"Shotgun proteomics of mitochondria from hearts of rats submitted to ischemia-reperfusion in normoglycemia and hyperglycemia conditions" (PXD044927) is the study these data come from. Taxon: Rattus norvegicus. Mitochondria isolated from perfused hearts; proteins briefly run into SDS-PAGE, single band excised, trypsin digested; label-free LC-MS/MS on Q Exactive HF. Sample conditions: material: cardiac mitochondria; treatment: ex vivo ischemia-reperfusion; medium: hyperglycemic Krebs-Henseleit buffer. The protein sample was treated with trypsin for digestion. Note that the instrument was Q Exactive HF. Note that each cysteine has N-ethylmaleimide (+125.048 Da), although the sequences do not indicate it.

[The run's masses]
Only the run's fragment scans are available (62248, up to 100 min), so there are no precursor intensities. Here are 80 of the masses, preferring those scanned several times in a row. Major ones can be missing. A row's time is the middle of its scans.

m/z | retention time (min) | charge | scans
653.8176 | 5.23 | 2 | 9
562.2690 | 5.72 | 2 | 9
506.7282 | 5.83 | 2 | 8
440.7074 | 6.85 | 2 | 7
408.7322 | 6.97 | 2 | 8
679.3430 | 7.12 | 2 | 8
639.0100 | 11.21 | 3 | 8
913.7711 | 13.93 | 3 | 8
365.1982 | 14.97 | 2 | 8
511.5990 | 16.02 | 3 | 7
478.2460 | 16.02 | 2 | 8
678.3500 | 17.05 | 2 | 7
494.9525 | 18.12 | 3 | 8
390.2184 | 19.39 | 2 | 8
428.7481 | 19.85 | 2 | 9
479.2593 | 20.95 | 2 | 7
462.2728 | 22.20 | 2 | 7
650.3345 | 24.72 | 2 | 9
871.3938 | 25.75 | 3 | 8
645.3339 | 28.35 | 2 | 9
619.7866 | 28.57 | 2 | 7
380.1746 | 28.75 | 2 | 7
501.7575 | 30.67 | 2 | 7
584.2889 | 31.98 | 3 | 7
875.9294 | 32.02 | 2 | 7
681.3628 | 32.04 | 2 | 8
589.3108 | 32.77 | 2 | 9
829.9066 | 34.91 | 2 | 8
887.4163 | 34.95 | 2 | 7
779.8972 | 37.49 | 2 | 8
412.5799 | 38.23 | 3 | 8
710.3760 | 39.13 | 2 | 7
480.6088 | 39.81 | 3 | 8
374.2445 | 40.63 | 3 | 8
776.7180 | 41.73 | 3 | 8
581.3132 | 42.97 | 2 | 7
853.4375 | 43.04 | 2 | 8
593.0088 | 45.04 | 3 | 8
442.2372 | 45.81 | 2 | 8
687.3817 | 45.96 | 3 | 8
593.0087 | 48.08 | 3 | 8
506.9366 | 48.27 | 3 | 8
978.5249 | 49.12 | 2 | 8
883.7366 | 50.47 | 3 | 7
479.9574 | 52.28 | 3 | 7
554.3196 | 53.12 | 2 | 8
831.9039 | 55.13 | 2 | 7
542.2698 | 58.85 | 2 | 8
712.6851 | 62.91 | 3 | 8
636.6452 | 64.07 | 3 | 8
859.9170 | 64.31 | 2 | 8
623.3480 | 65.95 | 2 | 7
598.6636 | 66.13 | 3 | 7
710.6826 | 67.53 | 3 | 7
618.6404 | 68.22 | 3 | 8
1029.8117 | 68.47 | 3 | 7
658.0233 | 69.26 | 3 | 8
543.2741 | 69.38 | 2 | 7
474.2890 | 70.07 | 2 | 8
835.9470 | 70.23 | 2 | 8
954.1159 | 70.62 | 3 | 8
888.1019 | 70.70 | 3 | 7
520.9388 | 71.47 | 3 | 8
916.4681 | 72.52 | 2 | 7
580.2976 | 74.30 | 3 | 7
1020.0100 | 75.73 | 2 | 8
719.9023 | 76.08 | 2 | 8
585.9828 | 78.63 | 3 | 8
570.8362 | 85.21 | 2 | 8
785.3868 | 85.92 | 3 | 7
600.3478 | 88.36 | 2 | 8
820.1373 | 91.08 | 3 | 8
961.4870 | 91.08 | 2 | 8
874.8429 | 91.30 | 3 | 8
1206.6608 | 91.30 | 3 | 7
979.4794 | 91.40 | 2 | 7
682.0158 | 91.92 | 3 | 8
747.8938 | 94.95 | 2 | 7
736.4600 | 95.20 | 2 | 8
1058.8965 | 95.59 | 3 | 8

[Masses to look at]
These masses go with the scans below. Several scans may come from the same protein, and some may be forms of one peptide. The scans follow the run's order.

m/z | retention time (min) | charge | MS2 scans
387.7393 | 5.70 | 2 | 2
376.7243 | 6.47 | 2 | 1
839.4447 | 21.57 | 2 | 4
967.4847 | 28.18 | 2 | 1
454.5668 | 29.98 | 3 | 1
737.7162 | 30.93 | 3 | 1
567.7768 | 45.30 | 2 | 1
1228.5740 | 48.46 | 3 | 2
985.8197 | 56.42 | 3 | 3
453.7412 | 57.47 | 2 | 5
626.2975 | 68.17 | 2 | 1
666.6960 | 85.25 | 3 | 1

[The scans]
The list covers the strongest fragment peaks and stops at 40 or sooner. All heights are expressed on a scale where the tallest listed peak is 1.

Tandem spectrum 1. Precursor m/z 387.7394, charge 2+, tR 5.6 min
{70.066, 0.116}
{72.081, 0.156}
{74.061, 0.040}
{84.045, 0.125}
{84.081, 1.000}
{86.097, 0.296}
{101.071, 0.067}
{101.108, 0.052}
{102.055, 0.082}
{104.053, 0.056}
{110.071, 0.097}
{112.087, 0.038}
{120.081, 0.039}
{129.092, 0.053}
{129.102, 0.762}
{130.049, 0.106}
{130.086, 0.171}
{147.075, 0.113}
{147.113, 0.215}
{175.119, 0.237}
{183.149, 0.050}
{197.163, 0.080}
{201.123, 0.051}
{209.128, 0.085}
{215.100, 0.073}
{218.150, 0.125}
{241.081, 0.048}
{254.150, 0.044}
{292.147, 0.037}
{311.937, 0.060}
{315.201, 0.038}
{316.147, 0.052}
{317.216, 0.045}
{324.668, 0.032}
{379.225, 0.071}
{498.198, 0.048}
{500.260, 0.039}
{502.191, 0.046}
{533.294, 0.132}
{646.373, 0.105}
Ranked matches: {"KLSEVAK": "98%"}
Protein: Omega-amidase NIT2 (Nit2, Q497B0)
Ions assigned:
- imm K-NH3, 84.081
- y1-H2O, 129.102
- imm L/I, 86.097
- y1, 147.113
- y1-NH3, 130.086
- imm V, 72.081
- y5, 533.294
- imm E-H2O, 84.045
- y2, 218.150
- y6, 646.373
- imm E, 102.055
- precursor-NH3^2, 379.225
- a1, 101.108
- y2-NH3, 201.123
- y3, 317.216

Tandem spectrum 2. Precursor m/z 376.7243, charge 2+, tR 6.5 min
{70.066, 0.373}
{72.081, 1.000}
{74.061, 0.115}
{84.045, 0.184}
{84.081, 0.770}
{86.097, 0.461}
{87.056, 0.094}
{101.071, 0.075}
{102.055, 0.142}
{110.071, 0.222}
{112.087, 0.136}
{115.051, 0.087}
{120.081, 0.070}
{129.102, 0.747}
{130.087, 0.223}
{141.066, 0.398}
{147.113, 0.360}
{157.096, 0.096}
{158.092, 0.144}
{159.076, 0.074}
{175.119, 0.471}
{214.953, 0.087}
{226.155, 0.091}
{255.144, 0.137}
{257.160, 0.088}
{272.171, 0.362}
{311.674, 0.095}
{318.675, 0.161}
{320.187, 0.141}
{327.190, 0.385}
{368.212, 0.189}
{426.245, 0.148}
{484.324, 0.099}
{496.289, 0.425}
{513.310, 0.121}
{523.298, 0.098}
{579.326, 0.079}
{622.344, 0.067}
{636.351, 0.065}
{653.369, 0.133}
Ranked matches: {"KPTPGPR": "95%"}
Protein: Mannosyltransferase (Pigz, A0ABK0LDH0)
Ions assigned:
- imm K-NH3, 84.081
- y1, 175.119
- imm P, 70.066
- y2, 272.171
- precursor-NH3^2, 368.212
- y4, 426.245
- y1-NH3, 158.092
- y2-NH3, 255.144
- imm R-NH3, 112.087
- imm T, 74.061
- b2, 226.155

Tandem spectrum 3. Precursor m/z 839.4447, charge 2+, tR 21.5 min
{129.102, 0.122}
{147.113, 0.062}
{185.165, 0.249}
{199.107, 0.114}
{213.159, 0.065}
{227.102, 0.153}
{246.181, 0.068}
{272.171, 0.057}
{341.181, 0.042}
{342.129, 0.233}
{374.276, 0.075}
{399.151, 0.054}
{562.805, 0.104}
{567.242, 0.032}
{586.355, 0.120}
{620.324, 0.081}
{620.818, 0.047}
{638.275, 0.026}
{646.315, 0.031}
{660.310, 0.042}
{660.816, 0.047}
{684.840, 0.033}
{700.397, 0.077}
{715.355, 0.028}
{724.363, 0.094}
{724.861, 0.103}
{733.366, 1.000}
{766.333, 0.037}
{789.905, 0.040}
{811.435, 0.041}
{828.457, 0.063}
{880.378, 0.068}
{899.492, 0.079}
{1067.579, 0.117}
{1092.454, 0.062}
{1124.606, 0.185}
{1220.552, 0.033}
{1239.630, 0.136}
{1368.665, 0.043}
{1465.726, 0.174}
Ranked matches: {"VIPEDGPAAQNPDKVK": "99%"}
Protein: 2-oxoglutarate dehydrogenase complex component E1 (Ogdh, Q5XI78)
Ions assigned:
- y14^2, 733.366
- a2, 185.165
- internal-PED, 342.129
- y11, 1124.606
- y14, 1465.726
- internal-PE, 227.102
- y12, 1239.630
- y1-H2O, 129.102
- y5, 586.355
- y10, 1067.579
- internal-PE-CO, 199.107
- y11^2, 562.805
- y14-H2O^2 M+1, 724.861
- y14-H2O^2, 724.363
- y12^2, 620.324
- y8, 899.492
- y6, 700.397
- y3, 374.276
- y2, 246.181
- b2, 213.159
- y7, 828.457
- y1, 147.113
- internal-PEDG, 399.151
- y13, 1368.665
- internal-PDK, 341.181
- y7-NH3, 811.435
- y15^2, 789.905
- y13^2, 684.840
- internal-PEDGPA, 567.242

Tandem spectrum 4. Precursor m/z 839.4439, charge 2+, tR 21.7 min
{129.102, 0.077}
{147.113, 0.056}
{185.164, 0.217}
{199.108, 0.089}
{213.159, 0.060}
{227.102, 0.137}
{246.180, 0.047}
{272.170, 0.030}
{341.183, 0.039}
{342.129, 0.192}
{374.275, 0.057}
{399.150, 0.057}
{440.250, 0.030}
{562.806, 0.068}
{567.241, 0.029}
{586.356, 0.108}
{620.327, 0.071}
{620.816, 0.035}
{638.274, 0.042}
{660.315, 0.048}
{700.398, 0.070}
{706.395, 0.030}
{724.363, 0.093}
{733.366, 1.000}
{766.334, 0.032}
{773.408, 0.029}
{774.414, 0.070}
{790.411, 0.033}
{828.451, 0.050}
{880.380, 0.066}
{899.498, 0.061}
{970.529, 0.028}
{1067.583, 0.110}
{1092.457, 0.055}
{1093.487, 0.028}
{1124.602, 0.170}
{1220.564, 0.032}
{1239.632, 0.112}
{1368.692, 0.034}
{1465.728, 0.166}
Same precursor as scan 3 and at about the same time. Recurring here: that scan's y7, y8, y10, y11, y11^2, y12, y14 and y14^2.
Ranked matches: {"VIPEDGPAAQNPDKVK": "99%"}
Protein: 2-oxoglutarate dehydrogenase complex component E1 (Ogdh, Q5XI78)
Ions assigned:
- y14^2, 733.366
- a2, 185.164
- internal-PED, 342.129
- y11, 1124.602
- y14, 1465.728
- internal-PE, 227.102
- y12, 1239.632
- y10, 1067.583
- y5, 586.356
- y14-H2O^2, 724.363
- internal-PE-CO, 199.108
- y1-H2O, 129.102
- y6, 700.398
- y11^2, 562.806
- y8, 899.498
- b2, 213.159
- internal-PEDG, 399.150
- y3, 374.275
- y1, 147.113
- y7, 828.451
- y2, 246.180
- internal-PDK, 341.183
- internal-PDKV, 440.250
- internal-PEDGPA, 567.241
- y9, 970.529

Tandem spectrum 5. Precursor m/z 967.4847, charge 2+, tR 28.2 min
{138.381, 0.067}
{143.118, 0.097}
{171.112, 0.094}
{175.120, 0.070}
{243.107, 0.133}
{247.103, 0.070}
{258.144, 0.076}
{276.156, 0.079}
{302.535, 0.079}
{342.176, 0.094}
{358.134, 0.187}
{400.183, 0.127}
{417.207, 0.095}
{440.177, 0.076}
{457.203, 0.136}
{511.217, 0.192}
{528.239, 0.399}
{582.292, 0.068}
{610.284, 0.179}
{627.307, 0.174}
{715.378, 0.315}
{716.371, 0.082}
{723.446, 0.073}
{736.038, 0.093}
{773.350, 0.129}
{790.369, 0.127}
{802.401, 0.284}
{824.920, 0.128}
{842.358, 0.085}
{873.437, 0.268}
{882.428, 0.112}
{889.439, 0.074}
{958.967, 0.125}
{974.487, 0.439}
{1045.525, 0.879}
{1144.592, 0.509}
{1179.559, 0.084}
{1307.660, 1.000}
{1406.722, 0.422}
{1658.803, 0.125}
Ranked matches: {"AVDNQVYVATASPARDEK": "99%"}
Protein: Omega-amidase NIT2 (Nit2, Q497B0)
Ions assigned:
- y12, 1307.660
- y10, 1045.525
- y11, 1144.592
- y9, 974.487
- y13, 1406.722
- b5, 528.239
- y6, 715.378
- y7, 802.401
- y8, 873.437
- b5-NH3, 511.217
- internal-DNQ, 358.134
- b6-NH3, 610.284
- b6, 627.307
- internal-VDNQ, 457.203
- internal-NQ, 243.107
- b7-NH3, 773.350
- y15^2, 824.920
- b7, 790.369
- b4, 400.183
- precursor-NH3^2, 958.967
- b16, 1658.803
- y16^2, 882.428
- a2, 143.118
- internal-NQV, 342.176
- b2, 171.112
- y2, 276.156
- a3, 258.144
- b8, 889.439

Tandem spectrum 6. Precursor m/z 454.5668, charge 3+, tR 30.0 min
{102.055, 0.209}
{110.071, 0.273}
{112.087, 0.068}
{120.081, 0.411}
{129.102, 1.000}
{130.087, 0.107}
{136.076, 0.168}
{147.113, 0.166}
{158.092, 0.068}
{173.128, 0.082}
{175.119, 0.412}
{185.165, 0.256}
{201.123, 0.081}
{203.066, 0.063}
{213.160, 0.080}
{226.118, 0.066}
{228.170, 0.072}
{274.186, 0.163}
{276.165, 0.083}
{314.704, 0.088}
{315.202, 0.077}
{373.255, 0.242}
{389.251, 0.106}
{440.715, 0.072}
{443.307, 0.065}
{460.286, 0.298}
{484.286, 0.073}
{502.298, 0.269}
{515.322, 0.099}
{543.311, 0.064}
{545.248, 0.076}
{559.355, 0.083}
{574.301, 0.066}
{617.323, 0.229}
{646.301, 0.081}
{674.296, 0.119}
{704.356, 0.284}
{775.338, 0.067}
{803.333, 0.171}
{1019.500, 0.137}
Ranked matches: {"ARDMAEEVAITR": "99%"}
Protein: 2-oxoglutarate dehydrogenase complex component E1 (Ogdh, Q5XI78)
Ions assigned:
- y1, 175.119
- y4, 460.286
- imm E, 102.055
- b7, 803.333
- y9, 1019.500
- b6, 674.296
- y3, 389.251
- y2, 276.165
- y5, 559.355
- b5, 545.248
- y1-NH3, 158.092
- imm R-NH3, 112.087
- a7, 775.338
Another precursor seems to contribute: IVKDSLSDEVVR, charge 3, m/z 453.92; its peaks: b2 213.160, y2 274.186, y3 373.255, y4 502.298, b5 543.311, y5 617.323, y6 704.356

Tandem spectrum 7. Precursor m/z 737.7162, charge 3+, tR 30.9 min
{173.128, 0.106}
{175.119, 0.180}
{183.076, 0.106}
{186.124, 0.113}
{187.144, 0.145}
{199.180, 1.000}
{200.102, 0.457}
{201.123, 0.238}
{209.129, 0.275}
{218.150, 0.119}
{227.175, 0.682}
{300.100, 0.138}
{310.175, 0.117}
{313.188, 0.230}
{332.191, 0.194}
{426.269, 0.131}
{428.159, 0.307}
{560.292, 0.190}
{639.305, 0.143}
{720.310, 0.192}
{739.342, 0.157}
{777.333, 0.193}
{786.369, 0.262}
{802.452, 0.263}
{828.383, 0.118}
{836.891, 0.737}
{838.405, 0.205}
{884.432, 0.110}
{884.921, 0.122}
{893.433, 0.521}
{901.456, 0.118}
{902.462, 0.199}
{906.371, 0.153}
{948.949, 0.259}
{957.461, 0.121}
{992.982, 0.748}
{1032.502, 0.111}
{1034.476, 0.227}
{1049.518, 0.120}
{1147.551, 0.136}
Ranked matches: {"ILAQITGTEHLKESENDNAK": "99%"}
Protein: PDZ and LIM domain protein 5 (Pdlim5, Q62920)
Ions assigned:
- a2, 199.180
- y18^2, 992.982
- y15^2, 836.891
- b2, 227.175
- y16^2, 893.433
- internal-AQ, 200.102
- y14^2, 786.369
- y17-NH3^2, 948.949
- y2-NH3, 201.123
- internal-LAQ, 313.188
- y9, 1034.476
- y3, 332.191
- y7, 777.333
- y8, 906.371
- y10, 1147.551
- b4, 426.269
- y16-NH3^2, 884.921
- y17^2, 957.461
- y19^2, 1049.518
- y2, 218.150
- y15-NH3^2, 828.383
- y16-H2O^2, 884.432

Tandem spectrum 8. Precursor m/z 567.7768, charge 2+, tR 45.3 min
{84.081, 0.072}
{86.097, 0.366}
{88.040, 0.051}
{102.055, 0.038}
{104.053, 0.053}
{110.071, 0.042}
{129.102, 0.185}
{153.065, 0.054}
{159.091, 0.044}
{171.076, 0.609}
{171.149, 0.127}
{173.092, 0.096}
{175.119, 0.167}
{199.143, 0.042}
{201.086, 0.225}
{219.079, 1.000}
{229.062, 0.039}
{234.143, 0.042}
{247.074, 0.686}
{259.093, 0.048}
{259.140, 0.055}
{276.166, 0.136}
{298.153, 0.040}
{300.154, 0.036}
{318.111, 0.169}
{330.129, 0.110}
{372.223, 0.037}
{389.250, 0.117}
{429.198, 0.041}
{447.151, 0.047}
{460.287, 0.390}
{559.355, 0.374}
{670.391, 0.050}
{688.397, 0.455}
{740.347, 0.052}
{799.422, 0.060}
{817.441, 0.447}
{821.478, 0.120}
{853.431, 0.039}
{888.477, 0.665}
Against scan 6, the neutral mass is about 227.14 Da lighter. The peaks in common include scan 6's y1, y2, y3, y4 and y5. Moved by the same mass: scan 6's b5 to 318.111 (b3 here), b6 to 447.151 (b4 here).
Ranked matches: {"DMAEEVAITR": "99%"}
Protein: 2-oxoglutarate dehydrogenase complex component E1 (Ogdh, Q5XI78)
Ions assigned:
- a2, 219.079
- b2, 247.074
- y8, 888.477
- y6, 688.397
- y7, 817.441
- y4, 460.287
- y5, 559.355
- imm L/I, 86.097
- internal-AE, 201.086
- b3, 318.111
- y1, 175.119
- y2, 276.166
- y3, 389.250
- internal-AEE, 330.129
- internal-AE-CO, 173.092
- y7-H2O, 799.422
- y2-NH3, 259.140
- imm M, 104.053
- a1, 88.040
- y6-H2O, 670.391
- internal-EE, 259.093
- b4, 447.151
- internal-AEEV, 429.198
- b2-H2O, 229.062
- imm E, 102.055
- y3-NH3, 372.223
- internal-EVA, 300.154

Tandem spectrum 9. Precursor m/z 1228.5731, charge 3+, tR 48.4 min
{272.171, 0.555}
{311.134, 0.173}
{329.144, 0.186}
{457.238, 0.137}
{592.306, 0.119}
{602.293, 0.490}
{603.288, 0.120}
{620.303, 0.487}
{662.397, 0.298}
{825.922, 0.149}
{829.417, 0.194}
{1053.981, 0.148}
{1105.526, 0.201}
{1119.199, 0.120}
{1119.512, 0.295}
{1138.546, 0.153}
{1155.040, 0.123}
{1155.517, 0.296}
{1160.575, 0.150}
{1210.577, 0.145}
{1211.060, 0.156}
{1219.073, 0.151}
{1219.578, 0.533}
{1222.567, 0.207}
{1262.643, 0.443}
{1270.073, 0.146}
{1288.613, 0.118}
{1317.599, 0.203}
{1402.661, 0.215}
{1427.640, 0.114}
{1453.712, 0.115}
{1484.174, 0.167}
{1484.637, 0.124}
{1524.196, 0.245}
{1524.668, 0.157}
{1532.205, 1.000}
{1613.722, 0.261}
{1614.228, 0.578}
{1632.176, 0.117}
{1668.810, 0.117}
Ranked matches: {"EAQKYPNAELAWCQEEHKNQGYYDYVKPR isolated at M+1": "85%"}
Protein: 2-oxoglutarate dehydrogenase complex component E1 (Ogdh, Q5XI78)
Ions assigned:
- y24^2, 1532.205
- y25^2 M+1, 1614.228
- y2, 272.171
- b5-H2O, 602.293
- b5, 620.303
- y5, 662.397
- y25^2, 1613.722
- y11, 1402.661
- precursor-NH3^3, 1222.567
- y20-H2O^2, 1317.599
- b3, 329.144
- b3-H2O, 311.134
- y9, 1160.575
- y19^2, 1270.073
- b4, 457.238
- a5, 592.306
- y10, 1288.613

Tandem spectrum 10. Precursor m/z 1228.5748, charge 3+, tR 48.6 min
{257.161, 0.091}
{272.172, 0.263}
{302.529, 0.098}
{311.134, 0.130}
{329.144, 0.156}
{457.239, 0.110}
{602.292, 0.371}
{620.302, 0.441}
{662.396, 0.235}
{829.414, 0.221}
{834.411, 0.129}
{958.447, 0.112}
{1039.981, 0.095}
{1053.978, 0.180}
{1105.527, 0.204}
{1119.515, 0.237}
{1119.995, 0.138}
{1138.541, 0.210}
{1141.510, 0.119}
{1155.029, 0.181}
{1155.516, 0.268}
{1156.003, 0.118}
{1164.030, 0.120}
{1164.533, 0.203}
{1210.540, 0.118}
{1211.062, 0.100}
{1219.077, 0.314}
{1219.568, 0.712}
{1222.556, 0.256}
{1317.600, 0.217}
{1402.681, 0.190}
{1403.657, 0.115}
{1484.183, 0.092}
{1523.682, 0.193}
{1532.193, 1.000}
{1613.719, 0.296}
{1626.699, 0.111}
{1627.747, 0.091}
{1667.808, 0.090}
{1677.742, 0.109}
Ranked matches: {"EAQKYPNAELAWCQEEHKNQGYYDYVKPR isolated at M+1": "90%"}
Protein: 2-oxoglutarate dehydrogenase complex component E1 (Ogdh, Q5XI78)
Ions assigned:
- y24^2, 1532.193
- b5, 620.302
- b5-H2O, 602.292
- y25^2, 1613.719
- y2, 272.172
- precursor-NH3^3, 1222.556
- y5, 662.396
- y20-H2O^2, 1317.600
- y24-NH3^2, 1523.682
- y11, 1402.681
- b3, 329.144
- b3-H2O, 311.134
- y13^2, 834.411
- y17^2, 1141.510
- b4, 457.239
- internal-QK, 257.161
- y13, 1667.808

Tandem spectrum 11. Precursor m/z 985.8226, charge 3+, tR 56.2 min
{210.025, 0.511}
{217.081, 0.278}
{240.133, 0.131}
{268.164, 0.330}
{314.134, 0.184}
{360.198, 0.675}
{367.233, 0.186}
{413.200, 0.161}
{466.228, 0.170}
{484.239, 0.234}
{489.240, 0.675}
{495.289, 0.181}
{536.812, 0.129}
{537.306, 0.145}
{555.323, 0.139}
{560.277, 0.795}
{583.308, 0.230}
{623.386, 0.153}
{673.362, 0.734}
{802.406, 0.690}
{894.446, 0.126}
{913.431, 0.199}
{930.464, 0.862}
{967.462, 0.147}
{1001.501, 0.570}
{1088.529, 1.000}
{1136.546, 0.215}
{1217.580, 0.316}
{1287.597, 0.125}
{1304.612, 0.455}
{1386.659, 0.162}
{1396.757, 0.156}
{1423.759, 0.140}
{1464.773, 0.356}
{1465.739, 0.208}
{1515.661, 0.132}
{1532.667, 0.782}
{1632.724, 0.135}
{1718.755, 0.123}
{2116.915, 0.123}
Ranked matches: {"SEPVAVQKPTVTSVCSESAQELAEGQR": "90%"}
Protein: a variant or close relative of PDZ and LIM domain protein 5 (Pdlim5, Q62920)
Ions assigned:
- y10, 1088.529
- y8, 930.464
- y5, 560.277
- y13, 1532.667
- y6, 673.362
- y7, 802.406
- y3, 360.198
- y4, 489.240
- y9, 1001.501
- y12, 1304.612
- internal-PVA, 268.164
- y11, 1217.580
- b2, 217.081
- b5, 484.239
- b6, 583.308
- y8-NH3, 913.431
- internal-PVAV, 367.233
- b3, 314.134
- internal-PVAVQ, 495.289
- b5-H2O, 466.228
- b4, 413.200
- internal-PVAVQK, 623.386
- y15, 1718.755

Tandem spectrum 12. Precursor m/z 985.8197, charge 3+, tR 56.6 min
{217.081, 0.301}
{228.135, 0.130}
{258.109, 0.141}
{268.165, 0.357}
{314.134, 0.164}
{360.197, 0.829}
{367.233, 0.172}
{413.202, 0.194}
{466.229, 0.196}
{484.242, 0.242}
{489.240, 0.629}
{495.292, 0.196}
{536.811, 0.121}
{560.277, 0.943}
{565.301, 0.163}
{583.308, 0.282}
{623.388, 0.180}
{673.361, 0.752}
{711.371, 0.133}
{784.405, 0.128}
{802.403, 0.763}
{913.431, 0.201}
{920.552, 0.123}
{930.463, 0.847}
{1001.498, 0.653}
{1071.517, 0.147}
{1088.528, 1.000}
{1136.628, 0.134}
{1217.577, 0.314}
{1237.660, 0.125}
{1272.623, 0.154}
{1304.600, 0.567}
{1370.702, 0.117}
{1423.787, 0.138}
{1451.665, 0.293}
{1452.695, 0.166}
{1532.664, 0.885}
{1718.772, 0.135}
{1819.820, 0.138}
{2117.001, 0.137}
Same precursor as scan 11 and at about the same time. Shared peaks include scan 11's y7, y8, y9, y10, y11, y12, y13 and y15.
Ranked matches: {"SEPVAVQKPTVTSVCSESAQELAEGQR": "99%"}
Protein: a variant or close relative of PDZ and LIM domain protein 5 (Pdlim5, Q62920)
Ions assigned:
- y10, 1088.528
- y5, 560.277
- y13, 1532.664
- y8, 930.463
- y3, 360.197
- y7, 802.403
- y6, 673.361
- y9, 1001.498
- y4, 489.240
- y12, 1304.600
- internal-PVA, 268.165
- y11, 1217.577
- b2, 217.081
- b6, 583.308
- b5, 484.242
- y8-NH3, 913.431
- b5-H2O, 466.229
- internal-PVAVQ, 495.292
- b4, 413.202
- internal-PVAVQK, 623.388
- internal-PVAV, 367.233
- b3, 314.134
- b6-H2O, 565.301
- y10-NH3, 1071.517
- internal-QE, 258.109
- b14, 1423.787
- y16, 1819.820
- y19, 2117.001
- y15, 1718.772
- b11, 1136.628
- b7, 711.371
- internal-VQ, 228.135
- b12, 1237.660

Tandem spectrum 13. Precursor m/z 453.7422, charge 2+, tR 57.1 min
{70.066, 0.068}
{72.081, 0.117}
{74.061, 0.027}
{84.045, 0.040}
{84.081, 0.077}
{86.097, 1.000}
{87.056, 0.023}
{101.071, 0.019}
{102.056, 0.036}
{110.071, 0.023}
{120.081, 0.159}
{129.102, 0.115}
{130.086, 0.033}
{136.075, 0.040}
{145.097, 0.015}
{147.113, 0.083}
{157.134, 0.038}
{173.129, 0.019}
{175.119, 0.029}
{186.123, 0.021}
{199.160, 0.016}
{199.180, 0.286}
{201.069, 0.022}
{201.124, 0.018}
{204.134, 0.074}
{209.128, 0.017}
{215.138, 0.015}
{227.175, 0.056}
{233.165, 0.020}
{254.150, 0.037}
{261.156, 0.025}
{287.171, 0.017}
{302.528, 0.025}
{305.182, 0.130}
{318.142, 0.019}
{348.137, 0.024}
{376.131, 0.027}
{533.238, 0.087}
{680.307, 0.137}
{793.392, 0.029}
Ranked matches: {"LIFCTGK": "50%", "LLFCTGK": "50%"}
Leucine and isoleucine cannot be told apart here.
Protein: 2-oxoglutarate dehydrogenase complex component E1 (Ogdh, Q5XI78) (or a close relative)
Ions assigned (top candidate):
- imm L/I, 86.097
- a2, 199.180
- imm F, 120.081
- y5, 680.307
- y3, 305.182
- y1-H2O, 129.102
- y4, 533.238
- y1, 147.113
- imm K-NH3, 84.081
- y2, 204.134
- b2, 227.175
- y1-NH3, 130.086
- y6, 793.392
- imm T, 74.061
- internal-FC, 376.131
- internal-FC-CO, 348.137
- y2-H2O, 186.123
- y3-H2O, 287.171

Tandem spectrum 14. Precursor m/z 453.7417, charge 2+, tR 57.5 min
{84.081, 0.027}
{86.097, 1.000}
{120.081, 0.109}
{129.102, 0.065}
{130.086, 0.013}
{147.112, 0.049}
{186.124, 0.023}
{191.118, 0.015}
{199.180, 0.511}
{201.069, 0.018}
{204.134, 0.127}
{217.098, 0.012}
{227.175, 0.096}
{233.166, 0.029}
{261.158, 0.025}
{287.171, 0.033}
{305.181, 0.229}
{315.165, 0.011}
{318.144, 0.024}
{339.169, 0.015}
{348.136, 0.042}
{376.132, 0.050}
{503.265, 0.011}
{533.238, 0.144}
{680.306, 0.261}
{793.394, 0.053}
Ranked matches: {"LIFCTGK": "50%", "LLFCTGK": "50%"}
Leucine and isoleucine cannot be told apart here.
Protein: 2-oxoglutarate dehydrogenase complex component E1 (Ogdh, Q5XI78) (or a close relative)
Ions assigned (top candidate):
- imm L/I, 86.097
- a2, 199.180
- y5, 680.306
- y3, 305.181
- y4, 533.238
- y2, 204.134
- imm F, 120.081
- b2, 227.175
- y1-H2O, 129.102
- y6, 793.394
- internal-FC, 376.132
- y1, 147.112
- internal-FC-CO, 348.136
- y3-H2O, 287.171
- internal-IF-CO, 233.166
- imm K-NH3, 84.081
- internal-IF, 261.158
- y2-H2O, 186.124
- y1-NH3, 130.086

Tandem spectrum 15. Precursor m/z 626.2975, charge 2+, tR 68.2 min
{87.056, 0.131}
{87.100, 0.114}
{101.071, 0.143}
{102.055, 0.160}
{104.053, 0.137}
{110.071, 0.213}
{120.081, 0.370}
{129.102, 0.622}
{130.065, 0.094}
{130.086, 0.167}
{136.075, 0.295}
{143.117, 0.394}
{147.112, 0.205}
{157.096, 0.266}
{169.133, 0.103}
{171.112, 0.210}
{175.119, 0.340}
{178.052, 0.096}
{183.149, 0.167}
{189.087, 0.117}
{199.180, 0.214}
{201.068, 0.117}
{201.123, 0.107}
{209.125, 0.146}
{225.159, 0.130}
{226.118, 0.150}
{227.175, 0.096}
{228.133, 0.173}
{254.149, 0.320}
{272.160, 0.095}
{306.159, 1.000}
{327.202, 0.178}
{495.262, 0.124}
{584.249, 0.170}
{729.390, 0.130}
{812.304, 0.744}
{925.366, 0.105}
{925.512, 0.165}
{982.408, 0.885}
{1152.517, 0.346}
Ranked matches: {"VGLGICYDMR": "99%"}
Protein: Omega-amidase NIT2 (Nit2, Q497B0)
Ions assigned:
- y2, 306.159
- y7, 982.408
- y5, 812.304
- a2, 129.102
- internal-GL-CO, 143.117
- y9, 1152.517
- y1, 175.119
- imm Y, 136.075
- b2, 157.096
- internal-GL, 171.112
- b4, 327.202
- internal-GLG, 228.133
- y4, 584.249
- imm M, 104.053

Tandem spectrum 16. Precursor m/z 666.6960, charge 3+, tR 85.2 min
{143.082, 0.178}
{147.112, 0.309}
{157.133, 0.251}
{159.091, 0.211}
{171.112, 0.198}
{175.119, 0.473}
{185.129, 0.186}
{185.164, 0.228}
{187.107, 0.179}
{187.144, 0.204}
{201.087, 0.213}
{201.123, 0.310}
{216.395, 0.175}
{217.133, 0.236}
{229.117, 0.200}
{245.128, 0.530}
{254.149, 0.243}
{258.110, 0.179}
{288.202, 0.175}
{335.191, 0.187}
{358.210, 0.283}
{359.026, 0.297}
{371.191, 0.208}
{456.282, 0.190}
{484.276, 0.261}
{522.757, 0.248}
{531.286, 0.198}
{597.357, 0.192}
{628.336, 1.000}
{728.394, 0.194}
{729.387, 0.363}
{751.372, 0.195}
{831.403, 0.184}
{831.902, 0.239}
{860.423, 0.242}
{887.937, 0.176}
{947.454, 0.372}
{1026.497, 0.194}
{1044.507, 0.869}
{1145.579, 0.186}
Ranked matches: {"LAADLLPFIPSMTPGEVAR": "99%"}
Protein: FAST kinase domain-containing protein 4 (Tbrg4, Q5M9G9)
Ions assigned:
- y6, 628.336
- y10, 1044.507
- internal-PF, 245.128
- y1, 175.119
- y9, 947.454
- y7, 729.387
- internal-DL-CO, 201.123
- internal-LPF, 358.210
- b5, 484.276
- a2, 157.133
- y10^2, 522.757
- y8, 860.423
- internal-PF-CO, 217.133
- b4, 371.191
- internal-DL, 229.117
- y5, 531.286
- internal-VA, 171.112
- y10-H2O, 1026.497
- b6, 597.357
- a5, 456.282
- b2, 185.129
- internal-AA, 143.082

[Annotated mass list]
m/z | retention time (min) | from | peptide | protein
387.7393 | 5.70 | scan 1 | KLSEVAK | Nit2
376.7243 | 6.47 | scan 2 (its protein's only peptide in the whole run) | KPTPGPR | Pigz (rests on one peptide)
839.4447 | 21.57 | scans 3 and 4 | VIPEDGPAAQNPDKVK | Ogdh
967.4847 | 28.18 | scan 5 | AVDNQVYVATASPARDEK | Nit2
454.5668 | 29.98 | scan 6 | ARDMAEEVAITR | Ogdh
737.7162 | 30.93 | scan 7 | ILAQITGTEHLKESENDNAK | Pdlim5
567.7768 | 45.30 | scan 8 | DMAEEVAITR | Ogdh
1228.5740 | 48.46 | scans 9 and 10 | EAQKYPNAELAWCQEEHKNQGYYDYVKPR isolated at M+1 | Ogdh
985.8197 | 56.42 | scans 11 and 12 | SEPVAVQKPTVTSVCSESAQELAEGQR | a variant or close relative of Pdlim5
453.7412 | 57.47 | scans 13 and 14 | LIFCTGK (I or L uncertain) | Ogdh (or a close relative)
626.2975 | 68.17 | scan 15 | VGLGICYDMR | Nit2
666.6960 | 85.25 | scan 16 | LAADLLPFIPSMTPGEVAR | Tbrg4

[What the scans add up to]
- Scans 1, 5 and 15: 3 peptides of Omega-amidase NIT2 (Nit2, Q497B0). These scans cover residues 68-74, 148-157 and 196-213 of its 276 residues.
- Scans 3, 4, 6, 8, 9, 10, 13 and 14: 5 peptides of 2-oxoglutarate dehydrogenase complex component E1 (Ogdh, Q5XI78). These scans cover residues 884-899, 901-907, 918-929 and 944-972 of its 1023 residues. 1 of the peptides could also come from a close relative.
- Scans 7, 11 and 12: 2 peptides of PDZ and LIM domain protein 5 (Pdlim5, Q62920) or of its close relatives.